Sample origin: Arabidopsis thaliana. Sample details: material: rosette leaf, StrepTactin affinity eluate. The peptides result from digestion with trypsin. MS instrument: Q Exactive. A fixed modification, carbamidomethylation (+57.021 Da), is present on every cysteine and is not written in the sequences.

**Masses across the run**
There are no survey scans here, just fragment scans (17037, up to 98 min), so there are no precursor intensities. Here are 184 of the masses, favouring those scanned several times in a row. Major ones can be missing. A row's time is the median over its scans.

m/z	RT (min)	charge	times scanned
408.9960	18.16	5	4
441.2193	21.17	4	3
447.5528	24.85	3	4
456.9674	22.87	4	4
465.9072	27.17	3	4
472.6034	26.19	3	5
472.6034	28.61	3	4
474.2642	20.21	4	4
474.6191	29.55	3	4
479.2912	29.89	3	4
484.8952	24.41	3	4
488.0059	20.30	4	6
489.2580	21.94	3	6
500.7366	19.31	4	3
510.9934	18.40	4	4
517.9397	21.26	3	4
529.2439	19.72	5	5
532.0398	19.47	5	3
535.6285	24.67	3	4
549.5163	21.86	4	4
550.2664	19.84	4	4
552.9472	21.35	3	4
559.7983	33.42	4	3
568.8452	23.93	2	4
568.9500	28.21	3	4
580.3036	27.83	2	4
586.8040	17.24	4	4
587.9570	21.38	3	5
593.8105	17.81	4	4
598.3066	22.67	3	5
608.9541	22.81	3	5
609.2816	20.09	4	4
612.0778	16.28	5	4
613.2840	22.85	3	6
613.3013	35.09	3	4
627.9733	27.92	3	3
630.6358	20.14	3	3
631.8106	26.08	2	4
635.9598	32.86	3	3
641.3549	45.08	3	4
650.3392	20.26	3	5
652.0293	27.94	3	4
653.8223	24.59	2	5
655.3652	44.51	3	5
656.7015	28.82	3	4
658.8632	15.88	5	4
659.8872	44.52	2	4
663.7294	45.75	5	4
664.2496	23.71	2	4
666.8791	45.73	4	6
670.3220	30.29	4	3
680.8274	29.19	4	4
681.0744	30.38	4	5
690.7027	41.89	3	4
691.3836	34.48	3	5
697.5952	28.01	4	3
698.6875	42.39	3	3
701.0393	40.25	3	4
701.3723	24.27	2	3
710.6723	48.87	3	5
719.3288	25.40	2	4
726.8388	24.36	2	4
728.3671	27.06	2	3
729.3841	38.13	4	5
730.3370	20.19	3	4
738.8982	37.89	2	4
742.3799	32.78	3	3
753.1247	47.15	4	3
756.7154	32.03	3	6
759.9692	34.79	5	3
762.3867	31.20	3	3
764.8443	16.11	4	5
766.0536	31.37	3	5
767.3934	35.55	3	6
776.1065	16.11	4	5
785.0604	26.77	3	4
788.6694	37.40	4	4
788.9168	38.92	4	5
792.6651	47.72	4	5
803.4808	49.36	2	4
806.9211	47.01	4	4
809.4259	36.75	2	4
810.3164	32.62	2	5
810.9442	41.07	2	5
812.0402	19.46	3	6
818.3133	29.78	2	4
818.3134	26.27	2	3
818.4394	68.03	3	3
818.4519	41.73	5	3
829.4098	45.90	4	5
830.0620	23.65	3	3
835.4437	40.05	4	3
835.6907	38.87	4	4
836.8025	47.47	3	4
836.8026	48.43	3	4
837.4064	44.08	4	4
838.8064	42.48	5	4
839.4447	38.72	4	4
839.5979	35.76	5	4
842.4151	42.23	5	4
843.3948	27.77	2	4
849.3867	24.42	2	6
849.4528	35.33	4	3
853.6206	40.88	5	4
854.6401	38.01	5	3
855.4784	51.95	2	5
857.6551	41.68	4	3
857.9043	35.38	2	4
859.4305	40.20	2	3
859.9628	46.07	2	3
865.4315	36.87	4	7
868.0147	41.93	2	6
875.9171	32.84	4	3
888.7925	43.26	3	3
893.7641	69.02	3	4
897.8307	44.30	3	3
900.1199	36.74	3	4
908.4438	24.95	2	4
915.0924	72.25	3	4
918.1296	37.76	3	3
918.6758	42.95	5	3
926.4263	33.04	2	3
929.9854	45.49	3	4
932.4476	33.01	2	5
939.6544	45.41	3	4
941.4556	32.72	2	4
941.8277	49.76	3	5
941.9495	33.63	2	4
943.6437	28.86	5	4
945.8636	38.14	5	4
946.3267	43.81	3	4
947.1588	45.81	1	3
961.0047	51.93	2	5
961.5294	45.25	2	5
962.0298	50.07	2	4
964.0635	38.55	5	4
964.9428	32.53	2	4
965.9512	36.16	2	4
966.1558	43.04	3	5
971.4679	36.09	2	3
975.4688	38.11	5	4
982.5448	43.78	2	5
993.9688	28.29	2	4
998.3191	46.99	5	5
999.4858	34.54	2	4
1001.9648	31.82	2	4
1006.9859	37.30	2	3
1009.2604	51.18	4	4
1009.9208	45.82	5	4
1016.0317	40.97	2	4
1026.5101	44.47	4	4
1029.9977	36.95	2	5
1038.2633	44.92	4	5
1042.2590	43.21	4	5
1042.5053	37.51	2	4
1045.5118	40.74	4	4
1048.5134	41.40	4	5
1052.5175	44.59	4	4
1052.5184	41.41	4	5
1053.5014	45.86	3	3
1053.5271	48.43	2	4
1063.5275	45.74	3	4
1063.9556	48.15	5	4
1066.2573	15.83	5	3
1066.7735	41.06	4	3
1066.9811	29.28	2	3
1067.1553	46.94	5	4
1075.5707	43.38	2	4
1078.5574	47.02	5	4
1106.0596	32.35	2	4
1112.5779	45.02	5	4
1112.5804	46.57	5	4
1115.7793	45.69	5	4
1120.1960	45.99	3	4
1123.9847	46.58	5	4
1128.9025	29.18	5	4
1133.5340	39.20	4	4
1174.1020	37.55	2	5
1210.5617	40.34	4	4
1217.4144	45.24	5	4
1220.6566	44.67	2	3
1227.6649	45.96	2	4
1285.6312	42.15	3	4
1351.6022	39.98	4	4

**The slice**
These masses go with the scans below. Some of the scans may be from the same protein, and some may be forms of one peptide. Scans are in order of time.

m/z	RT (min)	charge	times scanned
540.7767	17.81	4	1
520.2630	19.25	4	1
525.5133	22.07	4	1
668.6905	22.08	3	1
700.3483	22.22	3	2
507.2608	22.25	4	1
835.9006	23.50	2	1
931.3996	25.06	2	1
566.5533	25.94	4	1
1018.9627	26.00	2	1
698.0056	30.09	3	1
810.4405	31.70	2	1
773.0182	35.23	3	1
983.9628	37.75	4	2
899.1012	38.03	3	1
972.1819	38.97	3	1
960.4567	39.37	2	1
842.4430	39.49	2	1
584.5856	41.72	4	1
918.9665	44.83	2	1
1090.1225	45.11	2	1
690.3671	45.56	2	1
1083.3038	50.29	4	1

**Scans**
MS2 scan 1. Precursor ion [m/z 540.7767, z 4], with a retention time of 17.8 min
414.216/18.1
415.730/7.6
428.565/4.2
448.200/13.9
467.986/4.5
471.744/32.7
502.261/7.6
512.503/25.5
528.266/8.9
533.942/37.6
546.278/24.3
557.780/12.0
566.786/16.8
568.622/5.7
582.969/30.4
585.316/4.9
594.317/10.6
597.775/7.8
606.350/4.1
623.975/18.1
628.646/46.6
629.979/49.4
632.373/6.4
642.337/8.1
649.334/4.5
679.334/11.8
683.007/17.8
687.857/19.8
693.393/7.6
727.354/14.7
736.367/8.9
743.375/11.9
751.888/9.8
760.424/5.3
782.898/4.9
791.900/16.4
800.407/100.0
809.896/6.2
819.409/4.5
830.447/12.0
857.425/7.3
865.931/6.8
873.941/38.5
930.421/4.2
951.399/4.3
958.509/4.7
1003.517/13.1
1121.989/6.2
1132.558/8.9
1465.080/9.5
Top hit: IYHFPQNKEENQSRLEK
Confidence: 0.99
From: SUPPRESSOR-OF-WHITE-APRICOT/SURP RNA-binding domain containing protein 1 (SWAP1, O49570)
Ions assigned:
414.216 b3
448.200 int. YHF
471.744 y15^4
502.261 y8^2
512.503 y16^4
533.942 y13^3
557.780 y9-18^2
566.786 y9^2
582.969 y14^3
628.646 y15^3
632.373 y5
679.334 y11-17^2
683.007 y16^3
687.857 y11^2
743.375 y12-17^2
751.888 y12^2
760.424 y6
791.900 y13-17^2
800.407 y13^2
873.941 y14^2
1003.517 y8
1132.558 y9

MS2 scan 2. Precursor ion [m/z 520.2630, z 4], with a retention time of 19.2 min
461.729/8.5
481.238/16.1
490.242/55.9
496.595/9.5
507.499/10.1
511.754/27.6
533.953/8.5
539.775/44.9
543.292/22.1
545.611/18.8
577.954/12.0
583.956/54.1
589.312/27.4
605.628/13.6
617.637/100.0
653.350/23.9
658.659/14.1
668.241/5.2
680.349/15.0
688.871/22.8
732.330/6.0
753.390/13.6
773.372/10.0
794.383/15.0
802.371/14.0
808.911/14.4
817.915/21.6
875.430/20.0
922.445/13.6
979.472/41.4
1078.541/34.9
Top hit: NLTDEEAKVVGGANHSHATK
Confidence: 0.99
From: Catalase-3 (CAT3, Q42547)
Ions assigned:
461.729 y9^2
481.238 y10-18^2
490.242 y10^2
539.775 y11^2
543.292 y5
545.611 y16^3
583.956 y17^3
589.312 y12^2
617.637 y18^3
653.350 y13^2
680.349 y6
688.871 y14^2
753.390 y15^2
794.383 y7
808.911 y16-18^2
817.915 y16^2
875.430 y17^2
922.445 y9
979.472 y10
1078.541 y11

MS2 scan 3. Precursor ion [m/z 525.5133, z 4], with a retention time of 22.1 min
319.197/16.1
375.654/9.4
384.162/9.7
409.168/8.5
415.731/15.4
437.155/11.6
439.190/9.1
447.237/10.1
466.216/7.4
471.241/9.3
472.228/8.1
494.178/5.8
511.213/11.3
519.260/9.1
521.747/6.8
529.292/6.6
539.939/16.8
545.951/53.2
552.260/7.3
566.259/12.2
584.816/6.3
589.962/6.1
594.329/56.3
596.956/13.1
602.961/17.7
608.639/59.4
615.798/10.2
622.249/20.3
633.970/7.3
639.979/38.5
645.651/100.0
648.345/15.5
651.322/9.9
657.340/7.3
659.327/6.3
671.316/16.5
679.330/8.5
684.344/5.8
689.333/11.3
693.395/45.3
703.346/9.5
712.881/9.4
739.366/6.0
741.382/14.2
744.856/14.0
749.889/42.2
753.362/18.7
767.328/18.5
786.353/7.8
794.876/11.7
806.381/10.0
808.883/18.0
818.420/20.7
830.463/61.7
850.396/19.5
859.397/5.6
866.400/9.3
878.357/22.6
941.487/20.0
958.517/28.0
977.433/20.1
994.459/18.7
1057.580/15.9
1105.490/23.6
Top hit: FQGMHGQQQVQHVFQTAK
Confidence: 0.99
From: 2S seed storage protein 5 (SESA5, Q9FH31)
Ions assigned:
319.197 y3
415.731 y7^2
471.241 y8-17^2
529.292 y9^2
545.951 y14^3
584.816 y10-17^2
594.329 y5
608.639 y16^3
648.345 y11-18^2
651.322 y17^3
657.340 y11^2
693.395 y6
712.881 y12-17^2
741.382 y13-17^2
744.856 b13-17^2
749.889 y13^2
753.362 b13^2
818.420 y14^2
830.463 y7
941.487 y8-17
958.517 y8
1057.580 y9

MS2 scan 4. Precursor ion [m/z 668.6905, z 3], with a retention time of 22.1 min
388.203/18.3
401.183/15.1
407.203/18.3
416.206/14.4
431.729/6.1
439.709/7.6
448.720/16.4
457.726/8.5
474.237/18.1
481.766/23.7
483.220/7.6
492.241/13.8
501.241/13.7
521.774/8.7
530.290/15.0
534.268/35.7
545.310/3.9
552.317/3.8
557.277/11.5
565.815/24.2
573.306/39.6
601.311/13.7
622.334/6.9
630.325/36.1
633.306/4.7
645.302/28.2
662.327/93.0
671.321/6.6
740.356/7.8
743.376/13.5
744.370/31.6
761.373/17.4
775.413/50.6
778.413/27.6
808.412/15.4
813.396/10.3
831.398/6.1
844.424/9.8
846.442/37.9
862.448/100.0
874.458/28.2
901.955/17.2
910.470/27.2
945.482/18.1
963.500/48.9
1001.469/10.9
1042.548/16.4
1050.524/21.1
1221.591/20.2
Top hit: ALQHLRENPALQDEIEK
Confidence: 0.99
From: DNA repair protein recA homolog 1, chloroplastic (RECA, Q39199)
Ions assigned:
481.766 b8^2
521.774 y9^2
530.290 b9^2
545.310 b5-18
565.815 b10^2
633.306 y5
761.373 y6
808.412 b14^2
846.442 y14^2
874.458 y7
901.955 y15-17^2
910.470 y15^2
945.482 y8
1042.548 y9

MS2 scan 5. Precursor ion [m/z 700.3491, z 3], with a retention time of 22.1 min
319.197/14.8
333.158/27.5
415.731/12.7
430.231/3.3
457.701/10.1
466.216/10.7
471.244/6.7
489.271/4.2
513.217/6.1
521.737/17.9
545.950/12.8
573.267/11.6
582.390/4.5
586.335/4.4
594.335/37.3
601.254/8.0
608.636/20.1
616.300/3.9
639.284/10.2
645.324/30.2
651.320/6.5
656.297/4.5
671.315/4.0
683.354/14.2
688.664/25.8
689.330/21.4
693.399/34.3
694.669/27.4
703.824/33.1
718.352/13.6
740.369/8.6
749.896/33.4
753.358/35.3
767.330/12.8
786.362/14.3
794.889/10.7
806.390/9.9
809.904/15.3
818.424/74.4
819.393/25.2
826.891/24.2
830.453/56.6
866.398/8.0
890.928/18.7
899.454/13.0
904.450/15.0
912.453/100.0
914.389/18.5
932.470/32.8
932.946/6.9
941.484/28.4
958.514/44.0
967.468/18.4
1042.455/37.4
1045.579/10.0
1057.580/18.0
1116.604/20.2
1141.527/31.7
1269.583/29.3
Same neutral mass as scan 3, in a different charge state and at about the same time. The peaks in common include that scan's y6, y7, y7^2, y8, y9, y13^2, y14^2 and y16^3.
Top hit: FQGMHGQQQVQHVFQTAK
Confidence: 0.99
From: 2S seed storage protein 5 (SESA5, Q9FH31)
Ions assigned:
319.197 y3
333.158 b3
415.731 y7^2
430.231 y4-17
457.701 b8^2
471.244 y8-17^2
513.217 b9-17^2
521.737 b9^2
594.335 y5
601.254 b5
608.636 y16^3
693.399 y6
694.669 precursor-17^3
703.824 b12^2
749.896 y13^2
753.358 b13^2
809.904 y14-17^2
818.424 y14^2
826.891 b14^2
830.453 y7
890.928 b15^2
912.453 y16^2
914.389 b8
932.946 b16-17^2
941.484 y8-17
958.514 y8
967.468 y17-18^2
1042.455 b9
1057.580 y9
1141.527 b10
1269.583 b11

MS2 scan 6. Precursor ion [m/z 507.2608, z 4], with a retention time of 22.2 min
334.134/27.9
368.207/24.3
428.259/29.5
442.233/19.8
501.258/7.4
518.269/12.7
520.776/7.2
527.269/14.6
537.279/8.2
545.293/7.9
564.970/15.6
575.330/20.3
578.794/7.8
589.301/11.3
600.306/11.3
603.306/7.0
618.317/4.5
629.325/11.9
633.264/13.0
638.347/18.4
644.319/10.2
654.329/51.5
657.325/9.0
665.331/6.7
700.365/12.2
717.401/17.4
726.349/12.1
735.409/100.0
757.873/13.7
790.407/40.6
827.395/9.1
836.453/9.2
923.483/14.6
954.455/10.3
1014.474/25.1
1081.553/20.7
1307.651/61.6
Top hit: AFDLGSKPEGTSTPTKDFK
Confidence: 0.99
From: Uncharacterized protein At5g02240 (At5g02240, Q94EG6)
Ions assigned:
334.134 b3
368.207 y6^2
442.233 int. SKPE
527.269 y15^3
564.970 y16^3
589.301 int. PTKDF
603.306 y17^3
638.347 y5
654.329 y12^2
717.401 y6-18
735.409 y6
790.407 y15^2
836.453 y7
923.483 y8
1081.553 y10
1307.651 y12

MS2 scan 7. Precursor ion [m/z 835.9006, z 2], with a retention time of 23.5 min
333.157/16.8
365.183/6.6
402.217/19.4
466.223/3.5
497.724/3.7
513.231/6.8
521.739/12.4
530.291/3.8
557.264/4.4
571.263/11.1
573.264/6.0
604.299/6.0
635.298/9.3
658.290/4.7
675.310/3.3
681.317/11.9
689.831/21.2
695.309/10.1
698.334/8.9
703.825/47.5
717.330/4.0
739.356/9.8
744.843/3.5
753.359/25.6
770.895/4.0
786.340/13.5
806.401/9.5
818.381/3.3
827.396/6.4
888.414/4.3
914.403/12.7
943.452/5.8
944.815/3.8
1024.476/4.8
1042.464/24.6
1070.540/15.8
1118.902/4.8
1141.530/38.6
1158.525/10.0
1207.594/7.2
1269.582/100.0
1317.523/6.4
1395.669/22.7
Relative to scan 3, this peptide measures about 428.24 Da lighter. Shared peaks include scan 3's b13^2. Moved by the same mass, divided by the ion's charge: that scan's y7 to 402.217 (y3 here), y14^2 to 604.299 (y10^2 here).
Top hit: FQGMHGQQQVQHVF
Confidence: 0.99
From: 2S seed storage protein 5 (SESA5, Q9FH31)
Ions assigned:
333.157 b3
402.217 y3
521.739 b9^2
571.263 b10^2
604.299 y10^2
635.298 b11^2
689.831 y12-17^2
695.309 b12-17^2
698.334 y12^2
703.825 b12^2
744.843 b13-17^2
753.359 b13^2
786.340 b7
827.396 precursor-17^2
914.403 b8
1042.464 b9
1070.540 y9
1141.530 b10
1207.594 y10
1269.582 b11
1395.669 y12

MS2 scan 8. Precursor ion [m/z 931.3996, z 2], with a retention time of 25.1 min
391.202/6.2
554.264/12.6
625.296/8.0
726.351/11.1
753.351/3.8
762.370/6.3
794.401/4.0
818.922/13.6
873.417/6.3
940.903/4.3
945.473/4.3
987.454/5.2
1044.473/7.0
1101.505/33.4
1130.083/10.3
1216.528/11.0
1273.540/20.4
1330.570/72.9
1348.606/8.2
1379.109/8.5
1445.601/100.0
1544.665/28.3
Top hit: STEVDGGDGGNFTAYESR
Confidence: 0.99
From: Clathrin light chain 3 (At3g51890, F4J5M9)
Ions assigned:
554.264 y4
625.296 y5
726.351 y6
873.417 y7
987.454 y8
1044.473 y9
1101.505 y10
1216.528 y11
1273.540 y12
1330.570 y13
1445.601 y14
1544.665 y15

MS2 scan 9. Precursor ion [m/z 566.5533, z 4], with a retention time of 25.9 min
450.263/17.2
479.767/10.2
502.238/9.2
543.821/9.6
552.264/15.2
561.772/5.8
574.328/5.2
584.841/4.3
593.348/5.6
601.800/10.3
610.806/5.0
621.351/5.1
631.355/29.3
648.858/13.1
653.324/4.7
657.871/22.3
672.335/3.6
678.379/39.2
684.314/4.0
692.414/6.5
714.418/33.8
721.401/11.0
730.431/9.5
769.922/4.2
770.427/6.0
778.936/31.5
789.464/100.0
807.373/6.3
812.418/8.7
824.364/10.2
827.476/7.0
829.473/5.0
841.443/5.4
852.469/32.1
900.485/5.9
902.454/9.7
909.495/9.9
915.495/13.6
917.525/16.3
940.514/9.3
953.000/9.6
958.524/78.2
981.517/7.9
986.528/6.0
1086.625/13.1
Top hit: TLSGSNFEIEVKPADKVSDVK
Confidence: 0.99
From: Ubiquitin receptor RAD23d (RAD23D, Q84L30)
Ions assigned:
479.767 y9^2
543.821 y10^2
584.841 y11-17^2
593.348 y11^2
648.858 y12-18^2
657.871 y12^2
714.418 y13^2
769.922 y14-18^2
770.427 y14-17^2
778.936 y14^2
852.469 y15^2
900.485 y16-18^2
909.495 y16^2
940.514 y9-18
953.000 y17^2
958.524 y9
981.517 y18^2
1086.625 y10

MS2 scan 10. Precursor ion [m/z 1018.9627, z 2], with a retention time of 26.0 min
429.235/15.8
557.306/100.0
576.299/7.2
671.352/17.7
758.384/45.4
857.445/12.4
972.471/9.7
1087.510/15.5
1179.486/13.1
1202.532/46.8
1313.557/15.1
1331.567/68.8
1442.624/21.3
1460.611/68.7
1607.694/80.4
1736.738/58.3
Top hit: TVVEFEEDDDVSNPQQGK at M+1
Confidence: 0.99
From: 2S seed storage protein 5 (SESA5, Q9FH31)
Ions assigned:
429.235 b4
557.306 y5
576.299 b5
671.352 y6
758.384 y7
857.445 y8
972.471 y9
1087.510 y10
1179.486 b10
1202.532 y11
1313.557 y12-18
1331.567 y12
1442.624 y13-18
1460.611 y13
1607.694 y14
1736.738 y15

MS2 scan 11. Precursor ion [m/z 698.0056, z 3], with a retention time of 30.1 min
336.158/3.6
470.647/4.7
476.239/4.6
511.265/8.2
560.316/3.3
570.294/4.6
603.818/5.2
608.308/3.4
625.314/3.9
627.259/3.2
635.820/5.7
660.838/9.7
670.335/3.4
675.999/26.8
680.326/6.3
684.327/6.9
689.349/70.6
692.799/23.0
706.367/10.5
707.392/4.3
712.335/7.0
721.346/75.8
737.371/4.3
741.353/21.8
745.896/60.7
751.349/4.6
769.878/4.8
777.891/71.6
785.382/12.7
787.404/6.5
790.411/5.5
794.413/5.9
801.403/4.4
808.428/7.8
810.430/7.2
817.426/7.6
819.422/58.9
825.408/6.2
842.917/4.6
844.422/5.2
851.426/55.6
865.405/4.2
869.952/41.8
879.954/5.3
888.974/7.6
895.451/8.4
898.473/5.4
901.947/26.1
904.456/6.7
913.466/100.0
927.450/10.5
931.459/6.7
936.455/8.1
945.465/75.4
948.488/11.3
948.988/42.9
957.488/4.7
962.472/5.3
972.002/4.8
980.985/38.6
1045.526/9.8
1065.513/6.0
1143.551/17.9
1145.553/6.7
Top hit: MASTFIGNSTSIQEM[Oxidation]FRR
Confidence: 0.90
From: Tubulin beta-4 chain (TUBB4, P24636) (or a close relative)
Ions assigned:
336.158 int. STF
603.818 y10-64^2
635.820 y10^2
684.327 y11-17^2
689.349 y12-64^2
712.335 y12-18^2
721.346 y12^2
745.896 y13-64^2
777.891 y13^2
819.422 y14-64^2
842.917 y14-17^2
851.426 y14^2
865.405 y6-17
869.952 y15-64^2
901.947 y15^2
913.466 y16-64^2
936.455 y16-18^2
945.465 y16^2
948.988 y17-64^2
980.985 y17^2
1065.513 y8-17

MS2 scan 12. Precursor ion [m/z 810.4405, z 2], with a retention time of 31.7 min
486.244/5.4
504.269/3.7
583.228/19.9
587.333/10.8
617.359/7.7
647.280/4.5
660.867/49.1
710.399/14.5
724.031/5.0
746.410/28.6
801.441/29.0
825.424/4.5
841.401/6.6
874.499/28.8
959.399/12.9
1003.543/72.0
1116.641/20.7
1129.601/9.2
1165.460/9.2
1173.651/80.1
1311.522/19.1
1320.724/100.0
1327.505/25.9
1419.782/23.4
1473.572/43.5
Top hit: EAVFGIEKEIEISR
Confidence: 0.99
From: Uncharacterized protein (C24_LOCUS20762, A0A5S9Y0X2)
Ions assigned:
486.244 b5-18
504.269 y4
587.333 y10^2
617.359 y5
660.867 y11^2
710.399 y12^2
746.410 y6
801.441 precursor-18^2
874.499 y7
1003.543 y8
1116.641 y9
1173.651 y10
1320.724 y11
1419.782 y12

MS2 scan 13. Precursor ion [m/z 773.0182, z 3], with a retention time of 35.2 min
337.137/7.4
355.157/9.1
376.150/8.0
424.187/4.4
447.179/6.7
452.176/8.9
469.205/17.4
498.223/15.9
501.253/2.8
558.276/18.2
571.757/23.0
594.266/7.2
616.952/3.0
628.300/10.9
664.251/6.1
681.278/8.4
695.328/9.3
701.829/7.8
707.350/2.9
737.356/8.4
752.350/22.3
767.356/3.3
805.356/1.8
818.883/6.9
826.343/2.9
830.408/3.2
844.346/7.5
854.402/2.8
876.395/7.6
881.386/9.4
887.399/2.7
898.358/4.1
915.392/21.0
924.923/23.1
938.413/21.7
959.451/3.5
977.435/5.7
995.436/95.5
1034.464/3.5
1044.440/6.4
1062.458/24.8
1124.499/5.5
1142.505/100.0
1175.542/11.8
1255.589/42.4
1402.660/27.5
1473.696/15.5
Top hit: [Gln->pyro-Glu]-QKDNPDYAFLFGGEGHGYYR
Confidence: 0.99
From: SUPPRESSOR-OF-WHITE-APRICOT/SURP RNA-binding domain containing protein 1 (SWAP1, O49570)
Ions assigned:
355.157 b3
376.150 int. PDY
452.176 b4-17
469.205 b4
498.223 y9^2
501.253 y3
571.757 y10^2
628.300 y11^2
681.278 b6
695.328 y5
701.829 y12^2
737.356 y13^2
752.350 y6
818.883 y14^2
826.343 b7-18
844.346 b7
876.395 y15^2
881.386 y7
898.358 b8-17
915.392 b8
924.923 y16^2
938.413 y8
977.435 y9-18
995.436 y9
1034.464 a9
1044.440 b9-18
1062.458 b9
1124.499 y10-18
1142.505 y10
1175.542 b10
1255.589 y11
1402.660 y12
1473.696 y13

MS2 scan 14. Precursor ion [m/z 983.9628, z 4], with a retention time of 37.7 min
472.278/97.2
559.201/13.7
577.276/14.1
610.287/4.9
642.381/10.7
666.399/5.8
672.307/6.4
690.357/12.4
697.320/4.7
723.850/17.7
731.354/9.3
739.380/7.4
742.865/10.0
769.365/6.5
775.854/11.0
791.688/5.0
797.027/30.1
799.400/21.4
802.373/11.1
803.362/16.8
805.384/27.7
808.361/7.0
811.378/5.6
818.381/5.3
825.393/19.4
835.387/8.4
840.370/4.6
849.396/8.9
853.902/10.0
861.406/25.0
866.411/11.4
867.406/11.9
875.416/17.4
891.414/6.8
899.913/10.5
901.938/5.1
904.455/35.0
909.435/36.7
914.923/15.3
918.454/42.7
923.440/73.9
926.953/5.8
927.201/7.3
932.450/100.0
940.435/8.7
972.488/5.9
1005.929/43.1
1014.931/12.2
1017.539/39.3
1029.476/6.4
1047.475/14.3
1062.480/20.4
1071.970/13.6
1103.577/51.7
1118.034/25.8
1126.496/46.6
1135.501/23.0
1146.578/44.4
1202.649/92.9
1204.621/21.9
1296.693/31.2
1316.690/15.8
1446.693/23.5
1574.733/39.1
Top hit: unknown

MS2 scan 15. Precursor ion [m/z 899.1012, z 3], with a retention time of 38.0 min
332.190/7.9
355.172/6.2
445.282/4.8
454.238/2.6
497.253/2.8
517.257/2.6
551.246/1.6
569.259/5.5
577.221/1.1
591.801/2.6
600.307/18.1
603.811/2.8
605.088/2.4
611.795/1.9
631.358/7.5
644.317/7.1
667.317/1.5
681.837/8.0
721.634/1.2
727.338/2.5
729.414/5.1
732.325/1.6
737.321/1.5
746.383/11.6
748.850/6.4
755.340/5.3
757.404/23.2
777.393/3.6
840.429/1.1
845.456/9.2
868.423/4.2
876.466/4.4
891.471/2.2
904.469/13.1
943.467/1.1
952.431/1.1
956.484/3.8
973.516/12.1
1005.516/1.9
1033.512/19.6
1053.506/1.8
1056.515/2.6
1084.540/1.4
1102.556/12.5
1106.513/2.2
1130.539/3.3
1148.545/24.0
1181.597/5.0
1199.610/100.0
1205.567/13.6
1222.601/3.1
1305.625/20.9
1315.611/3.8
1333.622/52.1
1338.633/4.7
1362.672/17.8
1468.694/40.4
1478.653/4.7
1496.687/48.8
Top hit: GGRPEFIFEDGQYPEQVDWIGQK
Confidence: 0.99
From: Uncharacterized protein At5g02240 (At5g02240, Q94EG6)
Ions assigned:
332.190 y3
445.282 y4
497.253 b5
517.257 b9^2
569.259 int. PEQVD
591.801 y10-17^2
600.307 y10^2
631.358 y5
644.317 b6
667.317 b12^2
681.837 y11^2
746.383 y6
748.850 b13^2
755.340 int. PEQVDW
757.404 b7
845.456 y7
904.469 b8
956.484 y8-17
973.516 y8
1005.516 a9
1033.512 b9
1084.540 y9-18
1102.556 y9
1130.539 b10-18
1148.545 b10
1181.597 y10-18
1199.610 y10
1205.567 b11
1305.625 a12
1315.611 b12-18
1333.622 b12
1362.672 y11
1468.694 a13
1478.653 b13-18
1496.687 b13

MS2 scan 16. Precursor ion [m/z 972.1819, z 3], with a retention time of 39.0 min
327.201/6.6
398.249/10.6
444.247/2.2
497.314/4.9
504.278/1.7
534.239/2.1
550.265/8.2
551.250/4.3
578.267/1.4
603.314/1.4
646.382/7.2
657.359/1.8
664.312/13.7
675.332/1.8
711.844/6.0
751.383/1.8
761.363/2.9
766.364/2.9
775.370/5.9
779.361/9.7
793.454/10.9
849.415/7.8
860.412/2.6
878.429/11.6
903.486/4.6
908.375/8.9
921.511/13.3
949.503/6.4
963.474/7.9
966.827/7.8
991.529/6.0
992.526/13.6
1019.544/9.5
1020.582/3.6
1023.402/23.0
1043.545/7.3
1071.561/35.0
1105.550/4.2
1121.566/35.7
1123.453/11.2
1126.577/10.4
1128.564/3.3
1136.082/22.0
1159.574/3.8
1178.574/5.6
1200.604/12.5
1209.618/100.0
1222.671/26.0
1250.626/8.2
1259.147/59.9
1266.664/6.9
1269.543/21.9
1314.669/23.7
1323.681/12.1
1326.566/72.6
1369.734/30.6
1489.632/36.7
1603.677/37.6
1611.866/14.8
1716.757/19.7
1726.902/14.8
Top hit: AVVQVFEGTSGIDNKFTTVQFTGEVLK
Confidence: 0.99
From: V-type proton ATPase subunit B3 (VHA-B3, Q8W4E2) (or a close relative)
Ions assigned:
327.201 int. VVQ
497.314 b5
603.314 y11-17^2
646.382 y6
793.454 y7
903.486 y8-18
921.511 y8
992.526 y18^2
1020.582 y9
1071.561 y20^2
1126.577 b21-17^2
1136.082 y21^2
1200.604 y22-18^2
1209.618 y22^2
1222.671 y11
1250.626 y23-17^2
1259.147 y23^2
1314.669 y24-17^2
1369.734 y12
1611.866 y14
1726.902 y15

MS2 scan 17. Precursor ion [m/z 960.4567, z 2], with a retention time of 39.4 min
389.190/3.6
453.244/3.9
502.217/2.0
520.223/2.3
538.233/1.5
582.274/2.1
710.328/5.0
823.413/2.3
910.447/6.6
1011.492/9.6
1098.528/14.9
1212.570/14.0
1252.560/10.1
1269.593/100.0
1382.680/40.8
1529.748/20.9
Top hit: MASTFIGNSTSIQEMFR
Confidence: 0.99
From: Tubulin beta-4 chain (TUBB4, P24636) (or a close relative)
Ions assigned:
520.223 b5-18
538.233 b5
582.274 y4
710.328 y5
823.413 y6
910.447 y7
1011.492 y8
1098.528 y9
1212.570 y10
1252.560 y11-17
1269.593 y11
1382.680 y12
1529.748 y13

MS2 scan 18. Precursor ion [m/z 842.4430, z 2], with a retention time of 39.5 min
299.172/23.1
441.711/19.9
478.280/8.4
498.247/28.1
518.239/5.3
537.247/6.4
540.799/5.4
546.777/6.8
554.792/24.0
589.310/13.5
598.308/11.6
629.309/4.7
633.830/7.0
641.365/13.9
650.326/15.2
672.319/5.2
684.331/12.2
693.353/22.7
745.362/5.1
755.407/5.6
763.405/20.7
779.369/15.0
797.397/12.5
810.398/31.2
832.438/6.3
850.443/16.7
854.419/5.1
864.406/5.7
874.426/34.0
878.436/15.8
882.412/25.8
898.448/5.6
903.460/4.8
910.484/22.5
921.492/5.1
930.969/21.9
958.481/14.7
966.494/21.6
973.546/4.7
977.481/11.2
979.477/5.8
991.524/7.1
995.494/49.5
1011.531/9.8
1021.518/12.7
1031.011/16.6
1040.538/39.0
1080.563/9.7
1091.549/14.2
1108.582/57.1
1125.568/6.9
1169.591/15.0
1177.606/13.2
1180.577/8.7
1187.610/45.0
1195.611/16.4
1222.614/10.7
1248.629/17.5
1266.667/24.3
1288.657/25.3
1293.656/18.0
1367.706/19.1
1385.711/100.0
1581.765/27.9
Top hit: LANPTFGDLNHLISAT
Confidence: 0.99
From: Tubulin beta-4 chain (TUBB4, P24636) (or a close relative)
Ions assigned:
299.172 b3
478.280 int. LNHL
641.365 y6
684.331 b7-17
693.353 y13^2
755.407 y7
966.494 y9-17
1040.538 y10
1169.591 y11-18
1180.577 b11
1187.610 y11
1288.657 y12
1293.656 b12
1367.706 y13-18
1385.711 y13

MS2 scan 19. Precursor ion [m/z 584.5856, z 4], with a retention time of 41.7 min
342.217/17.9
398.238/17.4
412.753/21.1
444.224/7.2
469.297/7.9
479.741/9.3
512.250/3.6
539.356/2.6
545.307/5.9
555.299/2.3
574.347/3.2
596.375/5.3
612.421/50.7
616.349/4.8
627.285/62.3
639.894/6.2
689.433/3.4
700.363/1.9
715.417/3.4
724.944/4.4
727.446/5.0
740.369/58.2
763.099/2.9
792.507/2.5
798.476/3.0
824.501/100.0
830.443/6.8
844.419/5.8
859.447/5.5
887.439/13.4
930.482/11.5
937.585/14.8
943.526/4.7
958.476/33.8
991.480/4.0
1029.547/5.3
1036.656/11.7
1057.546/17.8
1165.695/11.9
Top hit: RGGSPGDLFAVIEVIPDPVLKR
Confidence: 0.99
From: Uncharacterized protein (C24_LOCUS20762, A0A5S9Y0X2)
Ions assigned:
412.753 y7^2
444.224 b9^2
469.297 y8^2
479.741 b10^2
574.347 y10-18^2
612.421 y5
627.285 b7
639.894 y11^2
689.433 y12^2
724.944 y13^2
727.446 y6
740.369 b8
798.476 y14^2
824.501 y7
859.447 a9
887.439 b9
930.482 a10
937.585 y8
958.476 b10
1029.547 a11
1036.656 y9
1057.546 b11
1165.695 y10

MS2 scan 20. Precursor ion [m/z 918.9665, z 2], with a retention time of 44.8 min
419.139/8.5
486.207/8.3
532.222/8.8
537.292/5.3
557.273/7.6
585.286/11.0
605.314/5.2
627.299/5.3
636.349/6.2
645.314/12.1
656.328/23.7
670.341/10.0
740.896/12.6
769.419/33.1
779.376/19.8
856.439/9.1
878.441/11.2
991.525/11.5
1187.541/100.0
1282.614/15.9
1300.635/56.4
Top hit: AVVGEEALSSEDLLYLE
Confidence: 0.90
From: V-type proton ATPase subunit B3 (VHA-B3, Q8W4E2) (or a close relative)
Ions assigned:
419.139 int. SSED
537.292 y4
585.286 b6
656.328 b7
769.419 b8
856.439 b9
1187.541 b12
1282.614 b13-18
1300.635 b13

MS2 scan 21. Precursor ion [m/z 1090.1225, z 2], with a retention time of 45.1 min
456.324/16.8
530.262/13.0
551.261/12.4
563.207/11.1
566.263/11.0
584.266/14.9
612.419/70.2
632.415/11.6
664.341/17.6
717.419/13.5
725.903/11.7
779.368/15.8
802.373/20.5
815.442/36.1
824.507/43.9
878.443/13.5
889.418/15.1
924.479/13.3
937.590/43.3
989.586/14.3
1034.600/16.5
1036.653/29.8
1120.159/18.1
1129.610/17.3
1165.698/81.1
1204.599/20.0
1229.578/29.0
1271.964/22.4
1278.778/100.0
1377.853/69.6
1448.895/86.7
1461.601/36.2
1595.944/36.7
Relative to scan 19, the neutral mass is about 156.08 Da lighter. The peaks in common include scan 19's y5, y7, y8, y9 and y10.
Top hit: GGSPGDLFAVIEVIPDPVLKR
Confidence: 0.90
From: Uncharacterized protein (C24_LOCUS20762, A0A5S9Y0X2)
Ions assigned:
530.262 int. PGDLF
566.263 b7-18
584.266 b7
612.419 y5
802.373 b9
824.507 y7
937.590 y8
989.586 y18^2
1036.653 y9
1165.698 y10
1278.778 y11
1377.853 y12
1448.895 y13
1595.944 y14

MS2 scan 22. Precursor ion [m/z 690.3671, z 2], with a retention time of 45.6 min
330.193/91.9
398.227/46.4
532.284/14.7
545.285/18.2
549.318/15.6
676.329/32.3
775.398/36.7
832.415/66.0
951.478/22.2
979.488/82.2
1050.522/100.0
Top hit: LHFFMVGFAPLT
Confidence: 0.99
From: Tubulin beta-4 chain (TUBB4, P24636) (or a close relative)
Ions assigned:
545.285 b4
676.329 b5
775.398 b6
832.415 b7
979.488 b8
1050.522 b9

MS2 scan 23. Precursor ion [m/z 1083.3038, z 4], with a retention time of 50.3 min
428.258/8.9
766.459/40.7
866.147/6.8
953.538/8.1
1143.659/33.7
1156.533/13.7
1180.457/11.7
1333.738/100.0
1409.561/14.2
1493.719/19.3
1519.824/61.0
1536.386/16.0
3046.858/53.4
Top hit: LFIQTM[Oxidation]DPADEDKFDFDPLDVTKIWPEDILPLQPVGR
Confidence: 0.60
Alternatives: something else (0.40)
From: Catalase-3 (CAT3, Q42547), if the peptide is right
Ions assigned:
428.258 y4
766.459 y7
1143.659 y20^2
1333.738 y12
1519.824 y13

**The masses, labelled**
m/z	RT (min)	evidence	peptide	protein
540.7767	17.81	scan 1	IYHFPQNKEENQSRLEK	SWAP1
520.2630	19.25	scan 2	NLTDEEAKVVGGANHSHATK	CAT3
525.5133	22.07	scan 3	FQGMHGQQQVQHVFQTAK	SESA5
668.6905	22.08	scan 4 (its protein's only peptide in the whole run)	ALQHLRENPALQDEIEK	RECA (rests on one peptide)
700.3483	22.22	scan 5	FQGMHGQQQVQHVFQTAK	SESA5
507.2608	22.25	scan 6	AFDLGSKPEGTSTPTKDFK	At5g02240
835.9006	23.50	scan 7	FQGMHGQQQVQHVF	SESA5
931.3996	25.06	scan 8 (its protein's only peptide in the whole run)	STEVDGGDGGNFTAYESR	At3g51890 (rests on one peptide)
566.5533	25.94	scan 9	TLSGSNFEIEVKPADKVSDVK	RAD23D
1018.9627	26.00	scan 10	TVVEFEEDDDVSNPQQGK at M+1	SESA5
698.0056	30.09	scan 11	MASTFIGNSTSIQEM[Oxidation]FRR	TUBB4 (or a close relative)
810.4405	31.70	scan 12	EAVFGIEKEIEISR	Uncharacterized protein (A0A5S9Y0X2)
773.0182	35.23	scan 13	[Gln->pyro-Glu]-QKDNPDYAFLFGGEGHGYYR	SWAP1
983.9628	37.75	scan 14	not assigned	-
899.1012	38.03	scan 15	GGRPEFIFEDGQYPEQVDWIGQK	At5g02240
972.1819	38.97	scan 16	AVVQVFEGTSGIDNKFTTVQFTGEVLK	VHA-B3 (or a close relative)
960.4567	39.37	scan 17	MASTFIGNSTSIQEMFR	TUBB4 (or a close relative)
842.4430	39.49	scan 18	LANPTFGDLNHLISAT	TUBB4 (or a close relative)
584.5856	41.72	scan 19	RGGSPGDLFAVIEVIPDPVLKR	Uncharacterized protein (A0A5S9Y0X2)
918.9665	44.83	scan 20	AVVGEEALSSEDLLYLE	VHA-B3 (or a close relative)
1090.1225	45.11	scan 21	GGSPGDLFAVIEVIPDPVLKR	Uncharacterized protein (A0A5S9Y0X2)
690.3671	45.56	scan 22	LHFFMVGFAPLT	TUBB4 (or a close relative)
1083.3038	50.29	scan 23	LFIQTM[Oxidation]DPADEDKFDFDPLDVTKIWPEDILPLQPVGR (uncertain)	CAT3, if the peptide is right

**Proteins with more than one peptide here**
- Scans 1 and 13: 2 peptides of SUPPRESSOR-OF-WHITE-APRICOT/SURP RNA-binding domain containing protein 1 (SWAP1, O49570). These scans cover residues 152-171 and 365-381 of its 650 residues.
- Scans 3, 5, 7 and 10: 3 peptides of 2S seed storage protein 5 (SESA5, Q9FH31). These scans cover residues 25-42 and 127-144 of its 165 residues.
- Scans 6 and 15: 2 peptides of Uncharacterized protein At5g02240 (At5g02240, Q94EG6). These scans cover residues 92-114 and 225-243 of its 253 residues.
- Scans 11, 17, 18 and 22: 4 peptides of Tubulin beta-4 chain (TUBB4, P24636). These scans cover residues 217-232, 263-274 and 363-380 of its 444 residues. Each could also come from a close relative.
- Scans 12, 19 and 21: 3 peptides of Uncharacterized protein (C24_LOCUS20762, A0A5S9Y0X2). These scans cover residues 232-245 and 345-366 of its 466 residues.
- Scans 16 and 20: 2 peptides of V-type proton ATPase subunit B3 (VHA-B3, Q8W4E2). These scans cover residues 66-92 and 414-430 of its 487 residues. Each could also come from a close relative.